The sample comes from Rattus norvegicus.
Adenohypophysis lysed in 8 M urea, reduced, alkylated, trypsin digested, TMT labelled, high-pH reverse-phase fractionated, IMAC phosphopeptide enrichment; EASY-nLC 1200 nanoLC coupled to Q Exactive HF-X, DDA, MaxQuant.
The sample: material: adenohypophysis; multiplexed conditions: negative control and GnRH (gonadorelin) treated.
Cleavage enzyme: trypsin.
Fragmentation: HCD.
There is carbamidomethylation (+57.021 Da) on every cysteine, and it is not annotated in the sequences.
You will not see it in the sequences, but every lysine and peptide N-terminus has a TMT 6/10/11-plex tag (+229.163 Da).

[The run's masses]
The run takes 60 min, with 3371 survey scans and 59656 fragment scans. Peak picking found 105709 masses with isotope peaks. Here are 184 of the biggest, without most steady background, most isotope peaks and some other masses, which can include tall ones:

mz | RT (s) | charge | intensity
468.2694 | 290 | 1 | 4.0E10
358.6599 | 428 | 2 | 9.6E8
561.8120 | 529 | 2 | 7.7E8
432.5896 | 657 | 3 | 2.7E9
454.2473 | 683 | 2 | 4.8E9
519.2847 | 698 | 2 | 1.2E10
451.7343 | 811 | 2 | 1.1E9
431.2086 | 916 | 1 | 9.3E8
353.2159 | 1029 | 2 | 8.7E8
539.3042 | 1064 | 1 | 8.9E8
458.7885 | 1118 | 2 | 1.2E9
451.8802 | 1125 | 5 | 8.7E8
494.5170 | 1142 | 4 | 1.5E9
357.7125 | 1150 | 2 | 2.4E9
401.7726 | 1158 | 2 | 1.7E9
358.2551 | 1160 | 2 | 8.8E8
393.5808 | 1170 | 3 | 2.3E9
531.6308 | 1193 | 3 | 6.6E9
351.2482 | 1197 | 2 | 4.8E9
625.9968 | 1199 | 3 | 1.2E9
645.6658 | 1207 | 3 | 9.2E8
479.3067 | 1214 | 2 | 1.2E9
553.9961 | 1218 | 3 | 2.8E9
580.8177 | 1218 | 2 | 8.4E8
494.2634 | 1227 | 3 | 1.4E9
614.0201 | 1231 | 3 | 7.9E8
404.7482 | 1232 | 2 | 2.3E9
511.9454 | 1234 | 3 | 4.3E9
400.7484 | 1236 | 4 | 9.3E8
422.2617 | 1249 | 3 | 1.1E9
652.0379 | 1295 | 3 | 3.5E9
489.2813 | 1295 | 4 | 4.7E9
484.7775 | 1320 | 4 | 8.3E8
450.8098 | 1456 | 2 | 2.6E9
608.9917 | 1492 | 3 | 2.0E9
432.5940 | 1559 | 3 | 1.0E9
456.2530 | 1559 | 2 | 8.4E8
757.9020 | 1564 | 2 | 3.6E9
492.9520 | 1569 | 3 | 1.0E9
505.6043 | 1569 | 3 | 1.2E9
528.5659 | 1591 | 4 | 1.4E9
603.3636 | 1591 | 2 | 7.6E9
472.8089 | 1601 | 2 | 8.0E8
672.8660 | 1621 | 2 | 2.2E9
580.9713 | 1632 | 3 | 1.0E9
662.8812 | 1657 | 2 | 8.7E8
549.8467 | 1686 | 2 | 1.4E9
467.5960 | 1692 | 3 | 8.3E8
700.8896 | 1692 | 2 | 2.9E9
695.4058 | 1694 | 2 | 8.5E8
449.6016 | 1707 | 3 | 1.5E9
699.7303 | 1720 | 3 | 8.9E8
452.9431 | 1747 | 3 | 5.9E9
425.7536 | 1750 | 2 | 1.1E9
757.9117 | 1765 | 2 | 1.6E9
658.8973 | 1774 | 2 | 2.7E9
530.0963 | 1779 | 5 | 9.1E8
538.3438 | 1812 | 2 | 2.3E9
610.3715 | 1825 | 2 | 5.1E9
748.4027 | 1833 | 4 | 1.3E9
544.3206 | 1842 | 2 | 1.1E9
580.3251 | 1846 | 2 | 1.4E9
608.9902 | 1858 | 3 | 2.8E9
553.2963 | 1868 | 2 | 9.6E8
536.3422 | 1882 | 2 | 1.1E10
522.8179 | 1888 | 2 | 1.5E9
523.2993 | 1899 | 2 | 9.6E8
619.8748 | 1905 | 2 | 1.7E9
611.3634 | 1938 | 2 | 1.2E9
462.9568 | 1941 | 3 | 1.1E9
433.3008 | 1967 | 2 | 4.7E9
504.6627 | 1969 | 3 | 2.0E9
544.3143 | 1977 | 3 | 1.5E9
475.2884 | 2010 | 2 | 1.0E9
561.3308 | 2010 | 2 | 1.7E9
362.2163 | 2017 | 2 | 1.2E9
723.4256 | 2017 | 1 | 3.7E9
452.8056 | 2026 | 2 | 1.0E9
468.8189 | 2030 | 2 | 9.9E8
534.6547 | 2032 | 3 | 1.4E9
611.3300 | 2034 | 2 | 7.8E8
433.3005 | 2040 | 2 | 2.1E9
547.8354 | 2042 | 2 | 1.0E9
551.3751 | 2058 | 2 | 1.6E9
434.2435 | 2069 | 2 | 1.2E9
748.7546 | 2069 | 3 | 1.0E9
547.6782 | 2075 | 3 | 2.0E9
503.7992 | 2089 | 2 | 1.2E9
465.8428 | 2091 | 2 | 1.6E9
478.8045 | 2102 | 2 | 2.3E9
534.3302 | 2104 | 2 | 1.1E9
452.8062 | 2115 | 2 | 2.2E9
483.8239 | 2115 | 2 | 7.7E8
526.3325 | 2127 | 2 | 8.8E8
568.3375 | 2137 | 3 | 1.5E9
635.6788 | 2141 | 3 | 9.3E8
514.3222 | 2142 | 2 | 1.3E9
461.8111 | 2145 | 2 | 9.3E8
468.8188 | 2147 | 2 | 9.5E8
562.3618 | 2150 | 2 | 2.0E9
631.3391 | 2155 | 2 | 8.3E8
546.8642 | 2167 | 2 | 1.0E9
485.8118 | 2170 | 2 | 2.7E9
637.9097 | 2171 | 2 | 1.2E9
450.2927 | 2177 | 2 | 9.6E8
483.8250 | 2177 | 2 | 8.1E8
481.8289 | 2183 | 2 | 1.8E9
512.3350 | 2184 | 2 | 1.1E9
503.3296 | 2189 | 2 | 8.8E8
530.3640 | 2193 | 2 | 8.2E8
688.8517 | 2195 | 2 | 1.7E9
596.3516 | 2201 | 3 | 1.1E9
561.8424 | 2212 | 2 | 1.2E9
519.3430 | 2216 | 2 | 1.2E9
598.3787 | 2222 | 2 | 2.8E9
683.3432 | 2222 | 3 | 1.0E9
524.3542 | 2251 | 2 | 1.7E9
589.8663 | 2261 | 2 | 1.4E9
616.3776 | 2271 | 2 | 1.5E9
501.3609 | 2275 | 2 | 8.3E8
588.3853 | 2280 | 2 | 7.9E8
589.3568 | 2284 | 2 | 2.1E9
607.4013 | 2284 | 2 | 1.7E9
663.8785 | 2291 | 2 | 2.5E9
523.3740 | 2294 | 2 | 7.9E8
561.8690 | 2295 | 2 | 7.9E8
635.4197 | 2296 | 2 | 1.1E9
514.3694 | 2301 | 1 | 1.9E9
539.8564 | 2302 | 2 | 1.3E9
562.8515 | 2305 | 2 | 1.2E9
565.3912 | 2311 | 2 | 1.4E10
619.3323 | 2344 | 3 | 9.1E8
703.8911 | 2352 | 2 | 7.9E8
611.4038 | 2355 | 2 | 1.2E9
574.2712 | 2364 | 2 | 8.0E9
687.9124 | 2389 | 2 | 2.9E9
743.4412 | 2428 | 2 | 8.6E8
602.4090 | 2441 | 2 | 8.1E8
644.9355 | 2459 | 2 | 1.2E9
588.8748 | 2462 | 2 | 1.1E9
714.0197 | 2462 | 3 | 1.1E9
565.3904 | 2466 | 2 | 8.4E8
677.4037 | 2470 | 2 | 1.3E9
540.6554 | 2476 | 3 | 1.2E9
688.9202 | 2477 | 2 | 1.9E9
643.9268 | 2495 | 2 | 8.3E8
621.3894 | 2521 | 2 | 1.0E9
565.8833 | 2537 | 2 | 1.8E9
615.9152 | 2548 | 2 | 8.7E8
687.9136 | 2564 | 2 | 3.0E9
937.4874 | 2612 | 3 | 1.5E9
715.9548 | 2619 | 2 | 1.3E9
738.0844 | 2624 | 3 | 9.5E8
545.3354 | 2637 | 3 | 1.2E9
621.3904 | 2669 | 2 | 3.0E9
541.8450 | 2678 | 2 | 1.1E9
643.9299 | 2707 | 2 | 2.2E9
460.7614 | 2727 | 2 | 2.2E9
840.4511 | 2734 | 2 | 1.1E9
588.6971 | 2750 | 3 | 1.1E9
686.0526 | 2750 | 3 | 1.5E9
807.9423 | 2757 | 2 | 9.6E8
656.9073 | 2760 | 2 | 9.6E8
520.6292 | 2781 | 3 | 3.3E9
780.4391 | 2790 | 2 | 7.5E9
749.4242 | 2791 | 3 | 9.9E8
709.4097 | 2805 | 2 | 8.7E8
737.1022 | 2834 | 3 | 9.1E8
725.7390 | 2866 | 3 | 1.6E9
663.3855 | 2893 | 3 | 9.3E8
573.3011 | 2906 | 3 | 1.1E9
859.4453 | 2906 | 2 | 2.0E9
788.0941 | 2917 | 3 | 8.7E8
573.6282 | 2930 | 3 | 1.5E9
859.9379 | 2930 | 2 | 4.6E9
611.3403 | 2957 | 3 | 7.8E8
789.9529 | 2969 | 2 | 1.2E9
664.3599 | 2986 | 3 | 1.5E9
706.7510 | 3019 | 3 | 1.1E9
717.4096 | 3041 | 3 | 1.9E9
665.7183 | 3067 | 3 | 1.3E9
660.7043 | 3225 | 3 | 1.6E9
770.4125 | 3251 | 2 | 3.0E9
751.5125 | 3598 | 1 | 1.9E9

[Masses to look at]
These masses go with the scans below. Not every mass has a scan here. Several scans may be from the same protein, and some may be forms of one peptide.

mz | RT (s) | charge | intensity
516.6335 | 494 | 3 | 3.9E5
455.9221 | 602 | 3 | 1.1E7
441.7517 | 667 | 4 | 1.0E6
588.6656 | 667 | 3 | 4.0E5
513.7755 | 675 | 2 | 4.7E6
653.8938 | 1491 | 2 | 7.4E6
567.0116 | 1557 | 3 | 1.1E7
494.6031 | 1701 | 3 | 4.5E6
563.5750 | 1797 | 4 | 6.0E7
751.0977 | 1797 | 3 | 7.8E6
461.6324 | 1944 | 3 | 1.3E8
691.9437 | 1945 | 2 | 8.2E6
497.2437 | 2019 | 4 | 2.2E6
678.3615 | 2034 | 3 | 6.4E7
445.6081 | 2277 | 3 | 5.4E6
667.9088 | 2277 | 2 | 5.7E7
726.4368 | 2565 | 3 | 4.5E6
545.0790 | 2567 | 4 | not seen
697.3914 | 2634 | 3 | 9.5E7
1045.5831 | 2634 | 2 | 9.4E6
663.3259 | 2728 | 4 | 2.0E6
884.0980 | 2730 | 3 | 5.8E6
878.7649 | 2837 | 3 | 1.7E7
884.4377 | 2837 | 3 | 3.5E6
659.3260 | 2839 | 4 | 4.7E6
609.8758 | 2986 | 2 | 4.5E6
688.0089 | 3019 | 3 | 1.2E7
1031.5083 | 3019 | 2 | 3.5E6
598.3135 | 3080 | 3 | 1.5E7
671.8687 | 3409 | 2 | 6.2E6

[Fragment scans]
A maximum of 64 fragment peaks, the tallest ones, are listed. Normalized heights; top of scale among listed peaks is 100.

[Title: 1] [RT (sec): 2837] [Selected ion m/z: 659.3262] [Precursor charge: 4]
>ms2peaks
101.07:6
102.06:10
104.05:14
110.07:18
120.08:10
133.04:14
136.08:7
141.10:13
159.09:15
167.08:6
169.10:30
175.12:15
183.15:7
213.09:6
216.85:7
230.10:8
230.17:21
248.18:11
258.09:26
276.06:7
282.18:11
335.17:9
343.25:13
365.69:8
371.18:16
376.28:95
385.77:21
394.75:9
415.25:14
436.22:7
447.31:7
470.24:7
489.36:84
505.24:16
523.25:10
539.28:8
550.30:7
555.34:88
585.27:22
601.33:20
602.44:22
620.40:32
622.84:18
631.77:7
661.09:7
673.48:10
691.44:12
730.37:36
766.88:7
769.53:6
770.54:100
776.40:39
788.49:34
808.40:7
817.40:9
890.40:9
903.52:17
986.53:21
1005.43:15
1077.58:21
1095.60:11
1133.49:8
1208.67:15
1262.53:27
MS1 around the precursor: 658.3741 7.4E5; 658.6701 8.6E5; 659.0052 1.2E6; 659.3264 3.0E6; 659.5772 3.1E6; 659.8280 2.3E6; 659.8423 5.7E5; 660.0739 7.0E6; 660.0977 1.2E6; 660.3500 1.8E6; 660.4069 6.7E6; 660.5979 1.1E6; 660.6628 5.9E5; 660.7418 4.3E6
Peaks accounted for: Imm-Q 101.07; Imm-E 102.06; Imm-M 104.05; Imm-C(cam) 133.04; Imm-W 159.09; whole tag 230.17; internal PCL 371.18; y1 376.28; y5^2+ 394.75; b2 415.25; internal PCLV 470.24; y2 489.36; internal PCLVD 585.27; b3 601.33; y3 620.40; y4 691.44; b4 730.37; y5 788.49; b5 890.40; y6 903.52; b6 1005.43; b7 1133.49; b8 1262.53
Peptide: GQWECDQEPCLVDPAMIK
Certainty: 99%
Protein: Tubulointerstitial nephritis antigen-like (Tinagl1, Q9EQT5)

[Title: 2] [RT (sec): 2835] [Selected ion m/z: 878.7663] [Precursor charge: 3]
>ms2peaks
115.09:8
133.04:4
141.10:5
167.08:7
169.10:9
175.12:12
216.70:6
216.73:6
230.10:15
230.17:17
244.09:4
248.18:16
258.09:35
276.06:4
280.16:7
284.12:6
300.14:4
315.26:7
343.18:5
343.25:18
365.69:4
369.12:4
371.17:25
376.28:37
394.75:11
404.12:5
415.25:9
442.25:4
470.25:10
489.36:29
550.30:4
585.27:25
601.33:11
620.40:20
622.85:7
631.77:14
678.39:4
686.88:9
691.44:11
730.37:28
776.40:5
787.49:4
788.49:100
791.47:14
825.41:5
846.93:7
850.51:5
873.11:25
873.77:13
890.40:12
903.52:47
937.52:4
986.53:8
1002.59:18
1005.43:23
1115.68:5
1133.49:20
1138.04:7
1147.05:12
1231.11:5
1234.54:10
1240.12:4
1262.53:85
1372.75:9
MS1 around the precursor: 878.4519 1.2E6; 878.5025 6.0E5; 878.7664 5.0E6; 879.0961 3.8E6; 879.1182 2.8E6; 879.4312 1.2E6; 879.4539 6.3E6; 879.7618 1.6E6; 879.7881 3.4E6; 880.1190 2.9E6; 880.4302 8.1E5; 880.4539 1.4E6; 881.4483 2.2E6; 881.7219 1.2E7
Same neutral mass as scan 1, at another charge and at about the same time. Shared peaks include scan 1's b8, y1, y2, y3, y4, y5, y5^2+ and y6.
Peaks accounted for: Imm-C(cam) 133.04; internal PA-CO 141.10; internal PA 169.10; internal PC-CO 230.10; whole tag 230.17; internal DQ 244.09; internal PC 258.09; internal CD 276.06; internal DPA 284.12; internal PAM 300.14; internal PCL 371.17; y1 376.28; y5^2+ 394.75; internal CDQ 404.12; b2 415.25; internal PCLV 470.25; y2 489.36; internal PCLVD 585.27; b3 601.33; y3 620.40; y10^2+ 686.88; y4 691.44; b4 730.37; y5 788.49; b5 890.40; y6 903.52; y7 1002.59; b6 1005.43; b7 1133.49; a8 1234.54; b8 1262.53; y10 1372.75
Peptide: GQWECDQEPCLVDPAMIK
Certainty: 99%
Protein: Tubulointerstitial nephritis antigen-like (Tinagl1, Q9EQT5)

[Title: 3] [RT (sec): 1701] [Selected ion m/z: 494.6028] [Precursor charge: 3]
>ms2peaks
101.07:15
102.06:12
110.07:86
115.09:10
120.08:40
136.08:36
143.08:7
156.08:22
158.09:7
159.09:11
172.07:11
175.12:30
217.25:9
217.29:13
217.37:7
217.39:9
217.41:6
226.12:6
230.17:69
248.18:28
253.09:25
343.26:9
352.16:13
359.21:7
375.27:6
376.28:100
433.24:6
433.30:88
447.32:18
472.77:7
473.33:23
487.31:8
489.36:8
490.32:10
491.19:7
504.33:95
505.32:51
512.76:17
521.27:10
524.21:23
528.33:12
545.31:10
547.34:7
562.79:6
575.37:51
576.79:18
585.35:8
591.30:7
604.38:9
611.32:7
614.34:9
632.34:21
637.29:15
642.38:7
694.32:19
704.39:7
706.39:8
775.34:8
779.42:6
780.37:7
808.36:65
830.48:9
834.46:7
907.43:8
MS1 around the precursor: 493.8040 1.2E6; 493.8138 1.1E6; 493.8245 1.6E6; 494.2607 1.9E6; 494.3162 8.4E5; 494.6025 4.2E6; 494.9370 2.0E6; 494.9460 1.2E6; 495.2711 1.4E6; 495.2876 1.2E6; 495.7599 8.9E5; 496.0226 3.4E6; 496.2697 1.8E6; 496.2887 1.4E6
Peaks accounted for: nothing assigned
Peptide: unassigned

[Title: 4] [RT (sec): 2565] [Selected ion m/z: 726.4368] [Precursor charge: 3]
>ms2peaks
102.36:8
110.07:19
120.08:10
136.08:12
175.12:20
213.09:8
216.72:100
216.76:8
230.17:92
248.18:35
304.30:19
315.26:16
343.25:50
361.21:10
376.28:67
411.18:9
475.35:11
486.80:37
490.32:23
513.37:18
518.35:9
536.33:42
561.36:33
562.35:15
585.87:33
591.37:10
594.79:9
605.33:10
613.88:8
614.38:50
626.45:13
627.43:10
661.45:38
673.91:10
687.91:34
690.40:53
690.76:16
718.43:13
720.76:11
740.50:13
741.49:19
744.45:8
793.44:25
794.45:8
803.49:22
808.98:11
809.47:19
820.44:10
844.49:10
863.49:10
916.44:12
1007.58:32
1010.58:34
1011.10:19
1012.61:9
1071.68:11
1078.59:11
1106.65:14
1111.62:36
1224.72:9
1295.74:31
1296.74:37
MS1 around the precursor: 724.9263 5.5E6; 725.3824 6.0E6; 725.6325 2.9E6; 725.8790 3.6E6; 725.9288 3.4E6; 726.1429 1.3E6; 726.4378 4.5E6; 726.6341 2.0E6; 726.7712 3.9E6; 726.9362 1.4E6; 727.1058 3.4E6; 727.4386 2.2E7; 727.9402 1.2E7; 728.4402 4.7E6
Peaks accounted for: Imm-F 120.08; whole tag 230.17; y1 376.28; b4^2+ 486.80; y2 490.32; b5^2+ 536.33; y3 561.36; b6^2+ 585.87; b7^2+ 614.38; b8^2+ 687.91; y4 690.40; p-NH3^3+ 720.76; b9^2+ 744.45; y5 803.49; b10^2+ 808.98; b11^2+ 844.49; y7 1007.58; y8 1106.65
Peptide: KQQEVVGFLEANK
Certainty: 99%
Protein: SH3 domain binding glutamate-rich protein (Sh3bgr, D4AAC3)

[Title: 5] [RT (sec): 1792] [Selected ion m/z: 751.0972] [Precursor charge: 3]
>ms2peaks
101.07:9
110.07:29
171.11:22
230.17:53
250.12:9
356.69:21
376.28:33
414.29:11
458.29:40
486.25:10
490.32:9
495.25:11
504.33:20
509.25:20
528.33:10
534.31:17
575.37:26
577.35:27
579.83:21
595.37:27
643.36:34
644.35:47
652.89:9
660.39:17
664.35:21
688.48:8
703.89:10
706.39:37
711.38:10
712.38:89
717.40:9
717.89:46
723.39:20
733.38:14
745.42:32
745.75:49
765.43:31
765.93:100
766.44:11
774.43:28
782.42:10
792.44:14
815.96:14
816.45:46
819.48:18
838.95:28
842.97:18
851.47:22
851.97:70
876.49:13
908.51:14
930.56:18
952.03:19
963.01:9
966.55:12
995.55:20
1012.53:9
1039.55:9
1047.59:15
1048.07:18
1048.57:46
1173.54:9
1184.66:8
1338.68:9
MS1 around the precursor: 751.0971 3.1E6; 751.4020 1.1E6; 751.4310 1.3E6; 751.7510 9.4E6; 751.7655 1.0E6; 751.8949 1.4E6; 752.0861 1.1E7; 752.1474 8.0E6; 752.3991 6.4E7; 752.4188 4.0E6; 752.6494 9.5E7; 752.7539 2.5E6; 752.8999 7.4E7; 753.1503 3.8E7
Peaks accounted for: Imm-Q 101.07; Imm-H 110.07; whole tag 230.17; y1 376.28; y2 504.33; y7^2+ 534.31; y3 575.37; p-NH3^3+ 745.42; p-NH3^3+ isotope 745.75; b11^2+ 782.42; b12^2+ 838.95; y6 930.56; b7 1047.59; b8 1184.66
Peptide: LITQTFNHHNQLAQK
Certainty: 99%
Protein: Nuclear migration protein nudC (Nudc, Q63525)

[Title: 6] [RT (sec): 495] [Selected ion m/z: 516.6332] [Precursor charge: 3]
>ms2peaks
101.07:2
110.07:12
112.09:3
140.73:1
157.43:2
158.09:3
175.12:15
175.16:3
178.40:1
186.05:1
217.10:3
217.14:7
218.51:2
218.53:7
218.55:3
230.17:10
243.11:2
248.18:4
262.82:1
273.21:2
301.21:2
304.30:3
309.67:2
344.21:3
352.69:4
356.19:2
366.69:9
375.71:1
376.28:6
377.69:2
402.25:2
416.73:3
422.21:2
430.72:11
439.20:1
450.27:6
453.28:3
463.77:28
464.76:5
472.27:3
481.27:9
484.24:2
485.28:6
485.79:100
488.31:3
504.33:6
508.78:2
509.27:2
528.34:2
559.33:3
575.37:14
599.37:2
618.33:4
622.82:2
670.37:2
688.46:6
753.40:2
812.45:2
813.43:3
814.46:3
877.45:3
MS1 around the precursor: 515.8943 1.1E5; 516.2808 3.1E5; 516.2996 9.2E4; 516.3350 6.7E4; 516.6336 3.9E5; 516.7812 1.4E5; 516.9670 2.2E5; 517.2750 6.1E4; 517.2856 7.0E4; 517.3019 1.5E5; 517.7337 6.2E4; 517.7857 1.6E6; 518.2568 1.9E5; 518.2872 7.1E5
Relative to scan 5, this peptide measures about 703.39 Da lighter. Recurring here: scan 5's y1, y2 and y3. Moved by the same mass, divided by the ion's charge: that scan's b8 to 481.27 (b2 here), b11^2+ to 430.72 (b5^2+ here).
Peaks accounted for: Imm-Q 101.07; Imm-H 110.07; whole tag 230.17; b3^2+ 309.67; b1 344.21; internal NQL 356.19; b4^2+ 366.69; y1 376.28; b5-NH3^2+ 422.21; b5^2+ 430.72; a2 453.28; b2 481.27; y2 504.33; y3 575.37; b3 618.33; y4 688.46
Peptide: NHHNQLAQK
Certainty: 99%
Protein: Nuclear migration protein nudC (Nudc, Q63525)

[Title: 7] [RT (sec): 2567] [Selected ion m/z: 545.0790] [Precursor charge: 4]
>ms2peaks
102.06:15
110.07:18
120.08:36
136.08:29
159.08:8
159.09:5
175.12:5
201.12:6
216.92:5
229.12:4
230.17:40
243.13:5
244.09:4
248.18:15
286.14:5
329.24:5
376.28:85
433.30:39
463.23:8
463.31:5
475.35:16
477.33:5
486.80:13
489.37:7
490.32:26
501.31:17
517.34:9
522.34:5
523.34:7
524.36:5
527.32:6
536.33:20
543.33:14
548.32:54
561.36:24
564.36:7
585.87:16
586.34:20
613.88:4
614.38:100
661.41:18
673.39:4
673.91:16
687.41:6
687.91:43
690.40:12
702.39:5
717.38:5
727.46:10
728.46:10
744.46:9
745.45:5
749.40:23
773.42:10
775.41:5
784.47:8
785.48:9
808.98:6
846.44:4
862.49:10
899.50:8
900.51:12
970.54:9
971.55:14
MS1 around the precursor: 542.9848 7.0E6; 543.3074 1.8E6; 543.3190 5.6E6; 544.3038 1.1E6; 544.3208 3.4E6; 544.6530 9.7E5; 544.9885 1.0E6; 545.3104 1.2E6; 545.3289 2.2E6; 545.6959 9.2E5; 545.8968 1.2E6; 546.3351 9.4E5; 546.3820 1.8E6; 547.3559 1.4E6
Same neutral mass as scan 4, at another charge and at about the same time. Shared peaks include scan 4's b7^2+, b8^2+, b9^2+, b10^2+, y1, y2, y3 and y4.
Peaks accounted for: Imm-E 102.06; Imm-F 120.08; internal EV-CO 201.12; internal EV 229.12; whole tag 230.17; internal LE 243.13; y1 376.28; b4^2+ 486.80; y2 490.32; b5^2+ 536.33; y3 561.36; b6^2+ 585.87; b7^2+ 614.38; b8^2+ 687.91; y4 690.40; b9^2+ 744.46; y5-H2O 785.48; b10^2+ 808.98
Peptide: KQQEVVGFLEANK
Certainty: 99%
Protein: SH3 domain binding glutamate-rich protein (Sh3bgr, D4AAC3)

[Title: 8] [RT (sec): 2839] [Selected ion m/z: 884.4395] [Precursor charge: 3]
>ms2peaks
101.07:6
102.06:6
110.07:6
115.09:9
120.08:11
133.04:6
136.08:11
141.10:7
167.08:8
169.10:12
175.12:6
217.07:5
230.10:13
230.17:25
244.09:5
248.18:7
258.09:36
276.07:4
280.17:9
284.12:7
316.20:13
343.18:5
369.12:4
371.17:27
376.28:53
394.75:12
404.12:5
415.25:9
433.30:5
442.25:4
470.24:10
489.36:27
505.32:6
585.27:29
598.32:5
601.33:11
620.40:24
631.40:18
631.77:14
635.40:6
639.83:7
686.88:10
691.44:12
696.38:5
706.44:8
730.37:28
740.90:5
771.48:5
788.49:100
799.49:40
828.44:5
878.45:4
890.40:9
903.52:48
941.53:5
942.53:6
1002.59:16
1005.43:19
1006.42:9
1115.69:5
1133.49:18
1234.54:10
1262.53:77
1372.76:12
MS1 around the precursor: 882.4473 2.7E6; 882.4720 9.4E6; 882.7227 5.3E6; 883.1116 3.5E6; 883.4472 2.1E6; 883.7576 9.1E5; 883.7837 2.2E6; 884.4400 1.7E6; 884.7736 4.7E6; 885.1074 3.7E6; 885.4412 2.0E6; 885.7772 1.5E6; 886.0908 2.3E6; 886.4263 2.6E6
Peaks accounted for: Imm-Q 101.07; Imm-E 102.06; Imm-C(cam) 133.04; internal PA-CO 141.10; internal PA 169.10; whole tag 230.17; internal DQ 244.09; internal CD 276.07; internal DPA 284.12; y1 376.28; y5^2+ 394.75; internal CDQ 404.12; b2 415.25; y2 489.36; b3 601.33; y3 620.40; y4 691.44; b4 730.37; y5 788.49; b5 890.40; y6 903.52; y7 1002.59; b6 1005.43; b7 1133.49; a8 1234.54; b8 1262.53
Peptide: GQWECDQEP(+15.99)CLVDPAMIK at M+1
Certainty: 90%
Protein: Tubulointerstitial nephritis antigen-like (Tinagl1, Q9EQT5)

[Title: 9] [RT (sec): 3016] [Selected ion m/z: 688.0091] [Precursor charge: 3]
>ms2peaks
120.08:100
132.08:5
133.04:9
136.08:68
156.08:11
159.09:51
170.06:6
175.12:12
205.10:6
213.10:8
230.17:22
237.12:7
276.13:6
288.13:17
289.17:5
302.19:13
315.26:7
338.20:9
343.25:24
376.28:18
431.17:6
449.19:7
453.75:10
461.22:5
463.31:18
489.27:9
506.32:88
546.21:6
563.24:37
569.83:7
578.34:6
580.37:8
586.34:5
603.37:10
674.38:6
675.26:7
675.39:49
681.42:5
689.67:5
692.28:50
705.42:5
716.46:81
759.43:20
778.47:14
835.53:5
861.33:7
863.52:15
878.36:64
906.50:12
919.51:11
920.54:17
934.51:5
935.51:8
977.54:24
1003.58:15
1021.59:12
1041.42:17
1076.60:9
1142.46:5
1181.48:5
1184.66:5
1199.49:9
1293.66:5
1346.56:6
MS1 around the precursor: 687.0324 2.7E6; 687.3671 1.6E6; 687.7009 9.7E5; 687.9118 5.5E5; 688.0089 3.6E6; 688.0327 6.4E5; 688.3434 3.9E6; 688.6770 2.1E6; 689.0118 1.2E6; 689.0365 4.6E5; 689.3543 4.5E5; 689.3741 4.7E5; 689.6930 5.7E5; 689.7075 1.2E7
Peaks accounted for: Imm-F 120.08; Imm-C(cam) 133.04; Imm-Y 136.08; Imm-W 159.09; y1 175.12; internal FG 205.10; whole tag 230.17; a1 315.26; b1 343.25; y6-NH3^2+ 431.17; y3 449.19; b2 506.32; y4-NH3 546.21; y4 563.24; b3 603.37; y5 692.28; b4 716.46; a5 835.53; y6-NH3 861.33; b5 863.52; y6 878.36; b6 920.54; b7-H2O 1003.58; b7 1021.59; y7 1041.42; y8 1142.46; y9-H2O 1181.48; b8 1184.66; y9 1199.49; y10 1346.56
Peptide: IYPIFGTYWENCNR
Certainty: 99%
Protein: Tubulointerstitial nephritis antigen-like (Tinagl1, Q9EQT5)

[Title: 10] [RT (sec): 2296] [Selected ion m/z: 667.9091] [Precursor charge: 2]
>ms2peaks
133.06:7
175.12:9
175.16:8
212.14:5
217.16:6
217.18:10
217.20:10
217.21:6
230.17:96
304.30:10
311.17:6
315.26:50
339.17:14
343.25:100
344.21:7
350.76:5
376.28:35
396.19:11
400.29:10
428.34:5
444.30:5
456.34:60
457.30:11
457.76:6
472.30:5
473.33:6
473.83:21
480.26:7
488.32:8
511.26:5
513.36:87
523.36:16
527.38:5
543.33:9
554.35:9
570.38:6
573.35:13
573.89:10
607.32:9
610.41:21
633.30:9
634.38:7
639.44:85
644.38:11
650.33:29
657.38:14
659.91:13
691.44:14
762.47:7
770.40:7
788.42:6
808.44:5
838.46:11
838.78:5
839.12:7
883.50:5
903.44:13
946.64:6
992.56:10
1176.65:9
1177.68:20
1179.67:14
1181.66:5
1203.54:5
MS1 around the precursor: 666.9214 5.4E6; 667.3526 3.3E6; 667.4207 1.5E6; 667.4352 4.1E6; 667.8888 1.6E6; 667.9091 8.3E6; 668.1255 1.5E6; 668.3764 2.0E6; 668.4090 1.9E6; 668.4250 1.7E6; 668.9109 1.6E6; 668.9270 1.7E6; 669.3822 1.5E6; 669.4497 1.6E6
Peaks accounted for: whole tag 230.17; a1 315.26; b1 343.25; y1 376.28; b2 444.30; b3 573.35; b4 644.38; y4 691.44; y5 762.47; y7 992.56
Peptide: LTEAPFAK
Certainty: 95%
Protein: M-phase phosphoprotein 8 (Mphosph8, G3V8T1)

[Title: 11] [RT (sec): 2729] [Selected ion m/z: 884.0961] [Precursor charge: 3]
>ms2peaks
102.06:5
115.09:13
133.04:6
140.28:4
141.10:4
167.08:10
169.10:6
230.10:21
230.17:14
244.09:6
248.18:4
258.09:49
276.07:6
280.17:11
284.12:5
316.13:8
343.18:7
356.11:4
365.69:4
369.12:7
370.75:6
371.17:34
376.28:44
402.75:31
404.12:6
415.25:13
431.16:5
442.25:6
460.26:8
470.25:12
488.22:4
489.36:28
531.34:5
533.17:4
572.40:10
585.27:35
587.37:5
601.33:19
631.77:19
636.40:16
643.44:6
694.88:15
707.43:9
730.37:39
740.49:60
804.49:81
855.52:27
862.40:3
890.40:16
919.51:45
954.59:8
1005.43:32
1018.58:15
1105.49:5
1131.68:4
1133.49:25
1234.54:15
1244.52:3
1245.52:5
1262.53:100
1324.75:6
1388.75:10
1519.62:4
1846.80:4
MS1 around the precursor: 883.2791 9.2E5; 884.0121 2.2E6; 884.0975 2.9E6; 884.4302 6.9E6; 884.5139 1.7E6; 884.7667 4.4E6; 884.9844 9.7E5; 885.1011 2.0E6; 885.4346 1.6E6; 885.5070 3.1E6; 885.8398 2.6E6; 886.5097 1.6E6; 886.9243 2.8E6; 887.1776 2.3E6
Against scan 2, the neutral mass is about 15.99 Da heavier. The peaks in common include scan 2's b3, b4, b5, b6, b7, b8, y1 and y2. Moved by the same mass, divided by the ion's charge: scan 2's y3 to 636.40, y4 to 707.43, y5 to 804.49, y5^2+ to 402.75, y6 to 919.51.
Peaks accounted for: Imm-E 102.06; Imm-C(cam) 133.04; internal PA-CO 141.10; internal PA 169.10; internal PC-CO 230.10; whole tag 230.17; internal DQ 244.09; internal PC 258.09; internal CD 276.07; internal DPA 284.12; internal PAM(+15.99) 316.13; y5-CH4SO^2+ 370.75; internal PCL 371.17; y1 376.28; y5^2+ 402.75; internal CDQ 404.12; b2 415.25; internal DPAM(+15.99) 431.16; y6^2+ 460.26; internal PCLV 470.25; internal CLVD 488.22; y2 489.36; internal ECDQ 533.17; y3-CH4SO 572.40; internal PCLVD 585.27; b3 601.33; y3 636.40; y4-CH4SO 643.44; y10^2+ 694.88; y4 707.43; b4 730.37; y5-CH4SO 740.49; y5 804.49; y6-CH4SO 855.52; b5 890.40; y6 919.51; y7-CH4SO 954.59; b6 1005.43; y7 1018.58; a7 1105.49; b7 1133.49; a8 1234.54; b8-H2O 1244.52; b8 1262.53; y10-CH4SO 1324.75; y10 1388.75; b10 1519.62; b13 1846.80
Peptide: GQWECDQEPCLVDPAM(+15.99)IK
Certainty: 99%
Protein: Tubulointerstitial nephritis antigen-like (Tinagl1, Q9EQT5)

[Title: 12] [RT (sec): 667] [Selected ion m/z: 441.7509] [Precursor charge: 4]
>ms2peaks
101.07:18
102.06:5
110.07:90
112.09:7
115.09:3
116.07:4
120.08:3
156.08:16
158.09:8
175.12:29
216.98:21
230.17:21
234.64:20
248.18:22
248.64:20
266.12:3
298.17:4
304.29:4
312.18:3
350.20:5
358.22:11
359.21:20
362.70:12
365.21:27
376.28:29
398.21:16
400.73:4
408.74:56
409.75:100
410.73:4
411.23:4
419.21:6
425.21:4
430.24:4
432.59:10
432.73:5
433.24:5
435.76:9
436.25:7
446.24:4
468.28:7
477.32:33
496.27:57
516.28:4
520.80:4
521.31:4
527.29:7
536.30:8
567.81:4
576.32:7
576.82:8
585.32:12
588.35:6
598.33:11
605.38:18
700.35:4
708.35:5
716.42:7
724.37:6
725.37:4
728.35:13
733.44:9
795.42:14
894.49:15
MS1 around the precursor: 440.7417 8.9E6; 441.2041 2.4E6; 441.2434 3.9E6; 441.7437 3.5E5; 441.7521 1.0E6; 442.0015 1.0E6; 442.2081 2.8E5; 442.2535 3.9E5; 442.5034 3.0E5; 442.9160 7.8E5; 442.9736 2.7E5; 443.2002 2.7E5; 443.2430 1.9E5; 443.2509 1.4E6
Peaks accounted for: Imm-Q 101.07; Imm-E 102.06; Imm-H 110.07; whole tag 230.17; b2^2+ 248.64; internal HQ 266.12; b3^2+ 298.17; y4-H2O^2+ 358.22; b1 359.21; b4^2+ 362.70; y1 376.28; b5^2+ 398.21; y5^2+ 435.76; a2 468.28; y2 477.32; b2 496.27; b7^2+ 516.28; y7^2+ 520.80; y8-H2O^2+ 576.32; y8-NH3^2+ 576.82; y8^2+ 585.32; y3-NH3 588.35; y3 605.38; y4-NH3 716.42; y4 733.44; b5 795.42; b6 894.49
Peptide: EHVEAVHQQTK
Certainty: 99%
Protein: XIAP associated factor 1 (Xaf1, A0A8I5ZLW0)

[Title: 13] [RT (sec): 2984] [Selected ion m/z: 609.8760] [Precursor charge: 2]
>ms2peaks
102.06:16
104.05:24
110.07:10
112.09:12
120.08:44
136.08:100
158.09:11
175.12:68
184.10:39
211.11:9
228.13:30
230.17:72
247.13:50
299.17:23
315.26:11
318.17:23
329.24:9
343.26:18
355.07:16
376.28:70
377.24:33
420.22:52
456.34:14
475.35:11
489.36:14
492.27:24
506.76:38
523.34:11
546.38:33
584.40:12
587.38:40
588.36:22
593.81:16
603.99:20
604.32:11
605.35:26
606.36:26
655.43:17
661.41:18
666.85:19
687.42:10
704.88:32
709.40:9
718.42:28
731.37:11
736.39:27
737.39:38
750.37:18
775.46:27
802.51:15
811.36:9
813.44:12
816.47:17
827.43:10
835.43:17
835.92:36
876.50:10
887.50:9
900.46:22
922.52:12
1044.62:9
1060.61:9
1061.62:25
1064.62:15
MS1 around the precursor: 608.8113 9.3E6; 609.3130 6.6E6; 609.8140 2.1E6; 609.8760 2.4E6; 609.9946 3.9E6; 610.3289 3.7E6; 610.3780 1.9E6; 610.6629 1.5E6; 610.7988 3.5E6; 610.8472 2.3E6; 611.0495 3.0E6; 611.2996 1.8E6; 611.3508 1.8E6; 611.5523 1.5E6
Peaks accounted for: Imm-E 102.06; Imm-R-NH3 112.09; Imm-F 120.08; y1-NH3 158.09; y1 175.12; whole tag 230.17; a1 315.26; b1 343.26; b2 456.34; b3 584.40; b4 655.43; b5 802.51; y7 876.50; b7 1044.62
Peptide: LLQAFLER
Certainty: 90%
Protein: Exportin-2 (Cse1l, A0ABK0L107)

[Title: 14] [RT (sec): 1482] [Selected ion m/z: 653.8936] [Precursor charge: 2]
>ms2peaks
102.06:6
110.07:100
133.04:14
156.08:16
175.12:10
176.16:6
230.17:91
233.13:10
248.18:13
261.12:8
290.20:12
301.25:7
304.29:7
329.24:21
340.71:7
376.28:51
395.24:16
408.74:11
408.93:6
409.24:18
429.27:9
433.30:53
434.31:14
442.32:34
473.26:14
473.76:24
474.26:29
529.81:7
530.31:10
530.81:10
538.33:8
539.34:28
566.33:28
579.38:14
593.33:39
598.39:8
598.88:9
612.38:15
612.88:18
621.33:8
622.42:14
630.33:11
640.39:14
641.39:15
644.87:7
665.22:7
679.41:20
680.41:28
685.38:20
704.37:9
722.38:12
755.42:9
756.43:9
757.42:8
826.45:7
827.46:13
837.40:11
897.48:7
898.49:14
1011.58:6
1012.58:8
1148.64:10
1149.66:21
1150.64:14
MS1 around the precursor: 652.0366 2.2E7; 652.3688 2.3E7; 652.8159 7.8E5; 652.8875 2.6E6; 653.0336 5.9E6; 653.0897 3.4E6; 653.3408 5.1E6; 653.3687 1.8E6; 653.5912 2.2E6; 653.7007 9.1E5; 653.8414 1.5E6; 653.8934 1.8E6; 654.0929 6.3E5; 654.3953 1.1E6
Peaks accounted for: nothing assigned
Peptide: no peptide assigned

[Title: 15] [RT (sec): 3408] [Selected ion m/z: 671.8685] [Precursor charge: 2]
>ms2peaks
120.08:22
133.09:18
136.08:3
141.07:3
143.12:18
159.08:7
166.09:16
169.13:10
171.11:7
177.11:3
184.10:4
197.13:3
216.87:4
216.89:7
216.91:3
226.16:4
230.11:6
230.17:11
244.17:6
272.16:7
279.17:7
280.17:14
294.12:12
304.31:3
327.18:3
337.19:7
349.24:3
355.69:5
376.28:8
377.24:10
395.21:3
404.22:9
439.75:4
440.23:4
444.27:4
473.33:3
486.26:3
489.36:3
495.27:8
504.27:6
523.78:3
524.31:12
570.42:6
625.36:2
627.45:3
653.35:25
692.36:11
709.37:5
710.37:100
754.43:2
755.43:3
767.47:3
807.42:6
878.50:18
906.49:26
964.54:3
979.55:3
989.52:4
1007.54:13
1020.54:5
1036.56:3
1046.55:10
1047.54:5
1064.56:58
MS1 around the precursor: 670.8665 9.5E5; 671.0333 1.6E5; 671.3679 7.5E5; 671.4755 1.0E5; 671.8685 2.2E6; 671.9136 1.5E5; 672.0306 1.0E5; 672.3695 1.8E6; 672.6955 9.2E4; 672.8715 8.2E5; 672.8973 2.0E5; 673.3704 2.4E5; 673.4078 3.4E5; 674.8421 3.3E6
Peaks accounted for: Imm-F 120.08; internal TG-H2O 141.07; internal GI-CO 143.12; internal TG 159.08; y1 166.09; internal PV-CO 169.13; internal GI 171.11; internal PV 197.13; whole tag 230.17; internal TGI 272.16; y2 279.17; a1 349.24; b1 377.24; b2 524.31; a3 625.36; b3 653.35; b4-H2O 692.36; b4 710.37; b5 807.42; a6 878.50; b6 906.49; a7 979.55; b7-H2O 989.52; b7 1007.54; a8 1036.56; b8-H2O 1046.55; b8 1064.56
Peptide: FFEGPVTGIF
Certainty: 99%
Protein: Exportin-2 (Cse1l, A0ABK0L107)

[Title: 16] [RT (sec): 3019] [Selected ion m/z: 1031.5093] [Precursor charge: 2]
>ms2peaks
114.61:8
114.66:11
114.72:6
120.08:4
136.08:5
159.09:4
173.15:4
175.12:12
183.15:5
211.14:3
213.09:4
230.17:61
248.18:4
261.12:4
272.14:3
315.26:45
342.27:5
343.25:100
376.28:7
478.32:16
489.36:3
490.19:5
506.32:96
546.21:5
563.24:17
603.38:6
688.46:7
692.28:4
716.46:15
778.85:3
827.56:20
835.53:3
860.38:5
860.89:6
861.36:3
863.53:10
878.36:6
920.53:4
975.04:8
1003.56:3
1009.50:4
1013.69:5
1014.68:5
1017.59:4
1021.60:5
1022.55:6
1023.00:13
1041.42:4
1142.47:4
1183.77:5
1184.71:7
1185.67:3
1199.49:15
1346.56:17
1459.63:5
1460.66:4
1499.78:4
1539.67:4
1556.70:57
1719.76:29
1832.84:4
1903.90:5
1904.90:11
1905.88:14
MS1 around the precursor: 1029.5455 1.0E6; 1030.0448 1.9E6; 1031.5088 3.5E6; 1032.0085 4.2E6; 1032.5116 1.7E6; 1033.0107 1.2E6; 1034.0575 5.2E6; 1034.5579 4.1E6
The same neutral mass as scan 9, at another charge and at about the same time. Shared peaks include that scan's y1, y4, y5, y6, y7, y8, y9 and y10.
Peaks accounted for: Imm-F 120.08; Imm-Y 136.08; Imm-W 159.09; y1 175.12; internal PI-CO 183.15; internal PI 211.14; whole tag 230.17; internal YP 261.12; y2-NH3 272.14; a1 315.26; b1 343.25; a2 478.32; b2 506.32; y4-NH3 546.21; y4 563.24; b3 603.38; a4 688.46; y5 692.28; b4 716.46; y12^2+ 778.85; a5 835.53; y13^2+ 860.38; y13^2+ isotope 860.89; b5 863.53; y6 878.36; b7 1021.60; p-NH3^2+ 1023.00; y7 1041.42; y8 1142.47; y9 1199.49; y10 1346.56; b10 1499.78; y12-NH3 1539.67; y12 1556.70; y13 1719.76
Peptide: IYPIFGTYWENCNR
Certainty: 99%
Protein: Tubulointerstitial nephritis antigen-like (Tinagl1, Q9EQT5)

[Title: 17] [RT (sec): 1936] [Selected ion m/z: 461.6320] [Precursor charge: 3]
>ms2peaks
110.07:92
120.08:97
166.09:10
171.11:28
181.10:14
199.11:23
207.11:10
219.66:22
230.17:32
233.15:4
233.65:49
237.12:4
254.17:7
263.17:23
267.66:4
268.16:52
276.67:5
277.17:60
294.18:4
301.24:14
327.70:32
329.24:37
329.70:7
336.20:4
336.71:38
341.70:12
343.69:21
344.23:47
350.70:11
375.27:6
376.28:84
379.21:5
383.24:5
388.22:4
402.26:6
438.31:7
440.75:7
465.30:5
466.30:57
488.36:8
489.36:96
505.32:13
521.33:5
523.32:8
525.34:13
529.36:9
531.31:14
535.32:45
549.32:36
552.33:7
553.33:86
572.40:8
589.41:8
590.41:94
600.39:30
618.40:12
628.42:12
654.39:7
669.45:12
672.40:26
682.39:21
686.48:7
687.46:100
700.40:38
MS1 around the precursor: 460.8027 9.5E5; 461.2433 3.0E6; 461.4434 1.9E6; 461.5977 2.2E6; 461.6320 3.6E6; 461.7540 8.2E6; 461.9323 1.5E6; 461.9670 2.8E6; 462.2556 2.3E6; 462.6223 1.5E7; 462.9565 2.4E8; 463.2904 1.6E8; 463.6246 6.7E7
Peaks accounted for: Imm-H 110.07; whole tag 230.17; a1 301.24; b1 329.24; y1 376.28; b5^2+ 383.24; y2 505.32; b3 529.36; y3-H2O 600.39; y3 618.40; b4 628.42
Peptide: VVTVHLEK
Certainty: 99%
Protein: Nuclear migration protein nudC (Nudc, Q63525)

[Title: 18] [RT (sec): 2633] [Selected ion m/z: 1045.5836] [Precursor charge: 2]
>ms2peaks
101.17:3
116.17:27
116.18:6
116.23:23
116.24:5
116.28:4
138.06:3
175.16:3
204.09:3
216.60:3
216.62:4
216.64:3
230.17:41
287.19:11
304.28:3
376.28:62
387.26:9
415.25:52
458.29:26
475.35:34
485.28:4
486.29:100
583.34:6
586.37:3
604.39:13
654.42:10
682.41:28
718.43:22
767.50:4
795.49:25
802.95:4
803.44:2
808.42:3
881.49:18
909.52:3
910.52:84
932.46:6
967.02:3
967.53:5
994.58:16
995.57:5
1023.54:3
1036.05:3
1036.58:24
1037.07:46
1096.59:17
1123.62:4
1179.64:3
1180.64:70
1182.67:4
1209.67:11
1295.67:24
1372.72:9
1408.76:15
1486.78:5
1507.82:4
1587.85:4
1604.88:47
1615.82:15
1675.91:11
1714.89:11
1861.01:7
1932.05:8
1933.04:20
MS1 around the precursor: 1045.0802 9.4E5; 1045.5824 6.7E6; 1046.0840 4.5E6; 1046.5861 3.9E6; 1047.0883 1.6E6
Peaks accounted for: whole tag 230.17; b1 287.19; y1 376.28; a2 387.26; b2 415.25; a3 458.29; y2 475.35; b3 486.29; b4 583.34; y3-H2O 586.37; y3 604.39; a5 654.42; b5 682.41; y4 718.43; a6 767.50; b6 795.49; y12^2+ 802.95; y5 881.49; b7 910.52; y6 994.58; p-H2O^2+ 1036.58; p-NH3^2+ 1037.07; b9 1096.59; y7 1123.62; y8 1180.64; b10 1209.67; y9 1295.67; b11 1372.72; y10 1408.76; b12 1486.78; y11 1507.82; y12-NH3 1587.85; y12 1604.88; b13 1615.82; y13 1675.91; b14 1714.89
Peptide: GQAPVIDGELYNEVK
Certainty: 99%
Protein: Nuclear migration protein nudC (Nudc, Q63525)

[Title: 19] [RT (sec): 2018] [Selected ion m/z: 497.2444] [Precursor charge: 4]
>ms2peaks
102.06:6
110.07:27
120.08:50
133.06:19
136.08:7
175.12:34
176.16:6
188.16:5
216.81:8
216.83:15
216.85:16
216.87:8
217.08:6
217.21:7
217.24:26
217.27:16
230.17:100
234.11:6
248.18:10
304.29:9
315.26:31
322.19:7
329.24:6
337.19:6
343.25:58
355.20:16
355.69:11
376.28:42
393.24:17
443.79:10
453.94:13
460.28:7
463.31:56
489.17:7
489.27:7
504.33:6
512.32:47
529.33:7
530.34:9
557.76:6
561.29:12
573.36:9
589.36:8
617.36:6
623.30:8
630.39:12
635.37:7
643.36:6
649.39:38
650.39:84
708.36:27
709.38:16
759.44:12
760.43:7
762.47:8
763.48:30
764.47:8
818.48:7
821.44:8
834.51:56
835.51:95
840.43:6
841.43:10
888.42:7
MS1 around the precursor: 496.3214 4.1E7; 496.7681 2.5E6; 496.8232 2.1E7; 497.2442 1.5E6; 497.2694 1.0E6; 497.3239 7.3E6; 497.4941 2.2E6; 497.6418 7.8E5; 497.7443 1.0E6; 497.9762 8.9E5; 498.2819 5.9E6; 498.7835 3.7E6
Peaks accounted for: Imm-E 102.06; Imm-H 110.07; Imm-F 120.08; whole tag 230.17; y1 376.28; y2 463.31; b7^2+ 557.76; b3 623.30; b5 888.42
Peptide: FMDQHPEM(+15.99)DFSK
Certainty: 90%
Protein: Nuclear migration protein nudC (Nudc, Q63525)

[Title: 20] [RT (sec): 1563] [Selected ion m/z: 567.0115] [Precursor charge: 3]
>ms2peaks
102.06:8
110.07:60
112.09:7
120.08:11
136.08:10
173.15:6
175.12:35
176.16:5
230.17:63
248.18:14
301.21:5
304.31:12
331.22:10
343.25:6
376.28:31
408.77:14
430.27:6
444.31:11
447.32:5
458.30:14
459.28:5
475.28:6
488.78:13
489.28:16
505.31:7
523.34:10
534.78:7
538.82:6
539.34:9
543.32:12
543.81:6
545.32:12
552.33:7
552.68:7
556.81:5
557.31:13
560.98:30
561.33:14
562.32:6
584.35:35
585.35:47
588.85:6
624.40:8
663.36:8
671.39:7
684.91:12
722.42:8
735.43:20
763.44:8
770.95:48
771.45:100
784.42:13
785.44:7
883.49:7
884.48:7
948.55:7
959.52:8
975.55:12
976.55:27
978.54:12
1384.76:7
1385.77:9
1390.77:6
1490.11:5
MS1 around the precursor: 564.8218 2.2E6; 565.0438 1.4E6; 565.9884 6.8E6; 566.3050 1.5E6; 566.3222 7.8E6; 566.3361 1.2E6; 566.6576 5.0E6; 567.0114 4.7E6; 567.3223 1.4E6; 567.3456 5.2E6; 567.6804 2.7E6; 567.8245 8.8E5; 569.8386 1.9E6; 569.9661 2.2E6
Peaks accounted for: Imm-F 120.08; whole tag 230.17; b1 331.22; y1 376.28; b3^2+ 408.77; b4^2+ 458.30; b2 459.28; y2 523.34; p-NH3^3+ 561.33; b6^2+ 588.85; y3 624.40; y7^2+ 684.91; y4 784.42; y5 883.49
Peptide: TQKVCTFK
Certainty: 99%
Protein: Follitropin subunit beta (Fshb, P18427)

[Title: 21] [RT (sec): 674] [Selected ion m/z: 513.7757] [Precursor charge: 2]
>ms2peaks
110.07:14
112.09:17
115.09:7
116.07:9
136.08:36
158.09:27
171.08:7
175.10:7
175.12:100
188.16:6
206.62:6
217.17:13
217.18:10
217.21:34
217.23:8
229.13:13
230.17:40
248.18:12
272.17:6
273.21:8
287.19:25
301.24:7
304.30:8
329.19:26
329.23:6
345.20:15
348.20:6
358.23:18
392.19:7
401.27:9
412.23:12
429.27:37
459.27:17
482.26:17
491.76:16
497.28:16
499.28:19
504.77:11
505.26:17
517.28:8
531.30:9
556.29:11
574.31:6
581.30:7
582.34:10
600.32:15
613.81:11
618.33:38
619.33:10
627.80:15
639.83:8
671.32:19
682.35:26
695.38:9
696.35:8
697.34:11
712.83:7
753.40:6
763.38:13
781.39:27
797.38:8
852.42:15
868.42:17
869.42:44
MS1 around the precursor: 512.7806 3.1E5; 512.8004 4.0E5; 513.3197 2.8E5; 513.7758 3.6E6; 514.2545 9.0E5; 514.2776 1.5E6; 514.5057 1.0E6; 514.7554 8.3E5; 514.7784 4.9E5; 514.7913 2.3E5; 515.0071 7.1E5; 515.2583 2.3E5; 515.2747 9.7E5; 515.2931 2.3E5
Peaks accounted for: Imm-R-NH3 112.09; Imm-Y 136.08; y1-NH3 158.09; y1 175.12; y2-NH3 229.13; whole tag 230.17; b1 345.20; y3-NH3 392.19; b3-H2O 499.28; p-H2O^2+ 504.77; p-NH3^2+ 505.26; b3 517.28; y5 581.30; b4-H2O 600.32; b4 618.33; y6 682.35; a5 753.40; b5-H2O 763.38; b5 781.39
Peptide: DTATYAR
Certainty: 99%
Protein: Sodium/hydrogen exchanger 6 (Slc9a6, D3ZJ86)

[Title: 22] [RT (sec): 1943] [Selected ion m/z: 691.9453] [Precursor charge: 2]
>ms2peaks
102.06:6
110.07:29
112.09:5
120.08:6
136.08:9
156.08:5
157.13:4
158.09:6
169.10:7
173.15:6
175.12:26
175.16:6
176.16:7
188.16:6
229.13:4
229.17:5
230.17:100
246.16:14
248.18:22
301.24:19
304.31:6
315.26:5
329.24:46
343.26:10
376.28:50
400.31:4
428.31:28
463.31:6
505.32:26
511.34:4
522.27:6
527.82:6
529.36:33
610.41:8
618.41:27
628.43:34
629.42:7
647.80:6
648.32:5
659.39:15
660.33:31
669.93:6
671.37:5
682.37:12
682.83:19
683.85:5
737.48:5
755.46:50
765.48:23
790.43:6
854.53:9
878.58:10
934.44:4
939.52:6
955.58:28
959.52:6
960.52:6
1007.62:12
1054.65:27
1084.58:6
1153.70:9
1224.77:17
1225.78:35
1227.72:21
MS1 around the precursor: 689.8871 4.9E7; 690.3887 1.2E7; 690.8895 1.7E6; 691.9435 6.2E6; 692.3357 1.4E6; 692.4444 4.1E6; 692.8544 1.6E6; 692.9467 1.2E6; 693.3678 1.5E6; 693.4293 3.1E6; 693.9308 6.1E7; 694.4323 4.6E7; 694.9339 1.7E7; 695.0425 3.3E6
The same neutral mass as scan 17, in a different charge state and at about the same time. Recurring here: that scan's b1, b3, b4, y1, y2 and y3.
Peaks accounted for: Imm-E 102.06; Imm-H 110.07; whole tag 230.17; a1 301.24; b1 329.24; y1 376.28; a2 400.31; b2 428.31; y2 505.32; b3-H2O 511.34; y7^2+ 527.82; b3 529.36; b4-H2O 610.41; y3 618.41; b4 628.43; y4 755.46; b5 765.48; y5 854.53; b6 878.58; y6 955.58; b7 1007.62; y7 1054.65
Peptide: VVTVHLEK
Certainty: 99%
Protein: Nuclear migration protein nudC (Nudc, Q63525)

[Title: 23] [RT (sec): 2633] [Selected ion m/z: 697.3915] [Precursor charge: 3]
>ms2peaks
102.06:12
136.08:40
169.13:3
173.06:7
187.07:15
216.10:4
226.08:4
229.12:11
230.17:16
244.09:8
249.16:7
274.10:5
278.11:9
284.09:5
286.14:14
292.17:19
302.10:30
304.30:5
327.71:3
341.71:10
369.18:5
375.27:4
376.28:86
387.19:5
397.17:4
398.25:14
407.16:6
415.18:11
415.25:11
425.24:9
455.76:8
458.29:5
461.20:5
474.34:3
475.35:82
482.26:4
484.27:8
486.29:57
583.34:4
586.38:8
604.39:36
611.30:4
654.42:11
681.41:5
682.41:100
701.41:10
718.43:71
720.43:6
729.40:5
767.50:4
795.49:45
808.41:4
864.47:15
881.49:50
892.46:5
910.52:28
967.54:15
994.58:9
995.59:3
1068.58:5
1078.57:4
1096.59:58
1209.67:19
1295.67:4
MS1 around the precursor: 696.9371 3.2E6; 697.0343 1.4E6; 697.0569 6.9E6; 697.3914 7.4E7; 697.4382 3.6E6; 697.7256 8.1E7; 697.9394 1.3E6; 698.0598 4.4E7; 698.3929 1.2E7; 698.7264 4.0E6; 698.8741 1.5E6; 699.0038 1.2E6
The same neutral mass as scan 18, in a different charge state and at about the same time. Shared peaks include that scan's b10, y1, y2, y3, y4, y5, y6 and y9.
Peaks accounted for: Imm-E 102.06; Imm-Y 136.08; internal DG 173.06; internal GE 187.07; internal NE-CO 216.10; internal NE-H2O 226.08; internal ID 229.12; whole tag 230.17; internal NE 244.09; internal YN 278.11; internal DGE-H2O 284.09; internal IDG 286.14; internal DGE 302.10; y1 376.28; internal YNE 407.16; internal IDGE 415.18; b2 415.25; internal PVID 425.24; a3 458.29; y2 475.35; internal PVIDG 482.26; b3 486.29; b4 583.34; y3-H2O 586.38; y3 604.39; internal PVIDGE 611.30; a5 654.42; b5 682.41; y4-NH3 701.41; y4 718.43; a6 767.50; b6 795.49; y5-NH3 864.47; y5 881.49; b7 910.52; b8 967.54; y6 994.58; a9 1068.58; b9-H2O 1078.57; b9 1096.59; b10 1209.67; y9 1295.67
Peptide: GQAPVIDGELYNEVK
Certainty: 99%
Protein: Nuclear migration protein nudC (Nudc, Q63525)

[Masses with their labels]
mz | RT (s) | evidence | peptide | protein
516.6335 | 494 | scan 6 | NHHNQLAQK | Nudc
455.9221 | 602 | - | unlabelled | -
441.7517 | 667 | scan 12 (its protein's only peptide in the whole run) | EHVEAVHQQTK | Xaf1 (rests on one peptide)
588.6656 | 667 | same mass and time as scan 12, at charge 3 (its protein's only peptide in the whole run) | EHVEAVHQQTK | Xaf1 (rests on one peptide)
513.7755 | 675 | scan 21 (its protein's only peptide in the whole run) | DTATYAR | Slc9a6 (rests on one peptide)
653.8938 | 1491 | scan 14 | unlabelled | -
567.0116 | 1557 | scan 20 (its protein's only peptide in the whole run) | TQKVCTFK | Fshb (rests on one peptide)
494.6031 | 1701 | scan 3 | unlabelled | -
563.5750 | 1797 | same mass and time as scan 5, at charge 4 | LITQTFNHHNQLAQK | Nudc
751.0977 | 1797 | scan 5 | LITQTFNHHNQLAQK | Nudc
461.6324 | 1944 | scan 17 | VVTVHLEK | Nudc
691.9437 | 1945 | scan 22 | VVTVHLEK | Nudc
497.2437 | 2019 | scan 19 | FMDQHPEM(+15.99)DFSK | Nudc
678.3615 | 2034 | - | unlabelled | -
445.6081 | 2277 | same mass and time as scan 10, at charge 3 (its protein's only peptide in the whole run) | LTEAPFAK | Mphosph8 (rests on one peptide)
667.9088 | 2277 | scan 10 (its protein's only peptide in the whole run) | LTEAPFAK | Mphosph8 (rests on one peptide)
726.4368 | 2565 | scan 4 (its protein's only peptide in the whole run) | KQQEVVGFLEANK | Sh3bgr (rests on one peptide)
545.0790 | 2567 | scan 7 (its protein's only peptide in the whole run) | KQQEVVGFLEANK | Sh3bgr (rests on one peptide)
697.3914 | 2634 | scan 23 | GQAPVIDGELYNEVK | Nudc
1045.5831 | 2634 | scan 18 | GQAPVIDGELYNEVK | Nudc
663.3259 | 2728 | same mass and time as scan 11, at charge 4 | GQWECDQEPCLVDPAM(+15.99)IK | Tinagl1
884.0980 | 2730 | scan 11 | GQWECDQEPCLVDPAM(+15.99)IK | Tinagl1
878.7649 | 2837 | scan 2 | GQWECDQEPCLVDPAMIK | Tinagl1
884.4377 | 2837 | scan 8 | GQWECDQEP(+15.99)CLVDPAMIK at M+1 | Tinagl1
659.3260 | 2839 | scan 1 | GQWECDQEPCLVDPAMIK | Tinagl1
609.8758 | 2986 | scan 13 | LLQAFLER | Cse1l
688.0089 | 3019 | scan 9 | IYPIFGTYWENCNR | Tinagl1
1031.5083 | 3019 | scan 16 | IYPIFGTYWENCNR | Tinagl1
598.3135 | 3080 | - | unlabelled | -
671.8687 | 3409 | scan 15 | FFEGPVTGIF | Cse1l

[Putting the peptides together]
- Scans 1, 2, 8, 9, 11 and 16: 2 peptides of Tubulointerstitial nephritis antigen-like (Tinagl1, Q9EQT5). These scans cover residues 110-123 and 130-147 of its 467 residues.
- Scans 5, 6, 17, 18, 19, 22 and 23: 5 peptides of Nuclear migration protein nudC (Nudc, Q63525). These scans cover residues 54-68, 214-228, 241-248 and 317-328 of its 332 residues.
- Scans 13 and 15: 2 peptides of Exportin-2 (Cse1l, A0ABK0L107). These scans cover residues 396-405 and 707-714 of its 978 residues.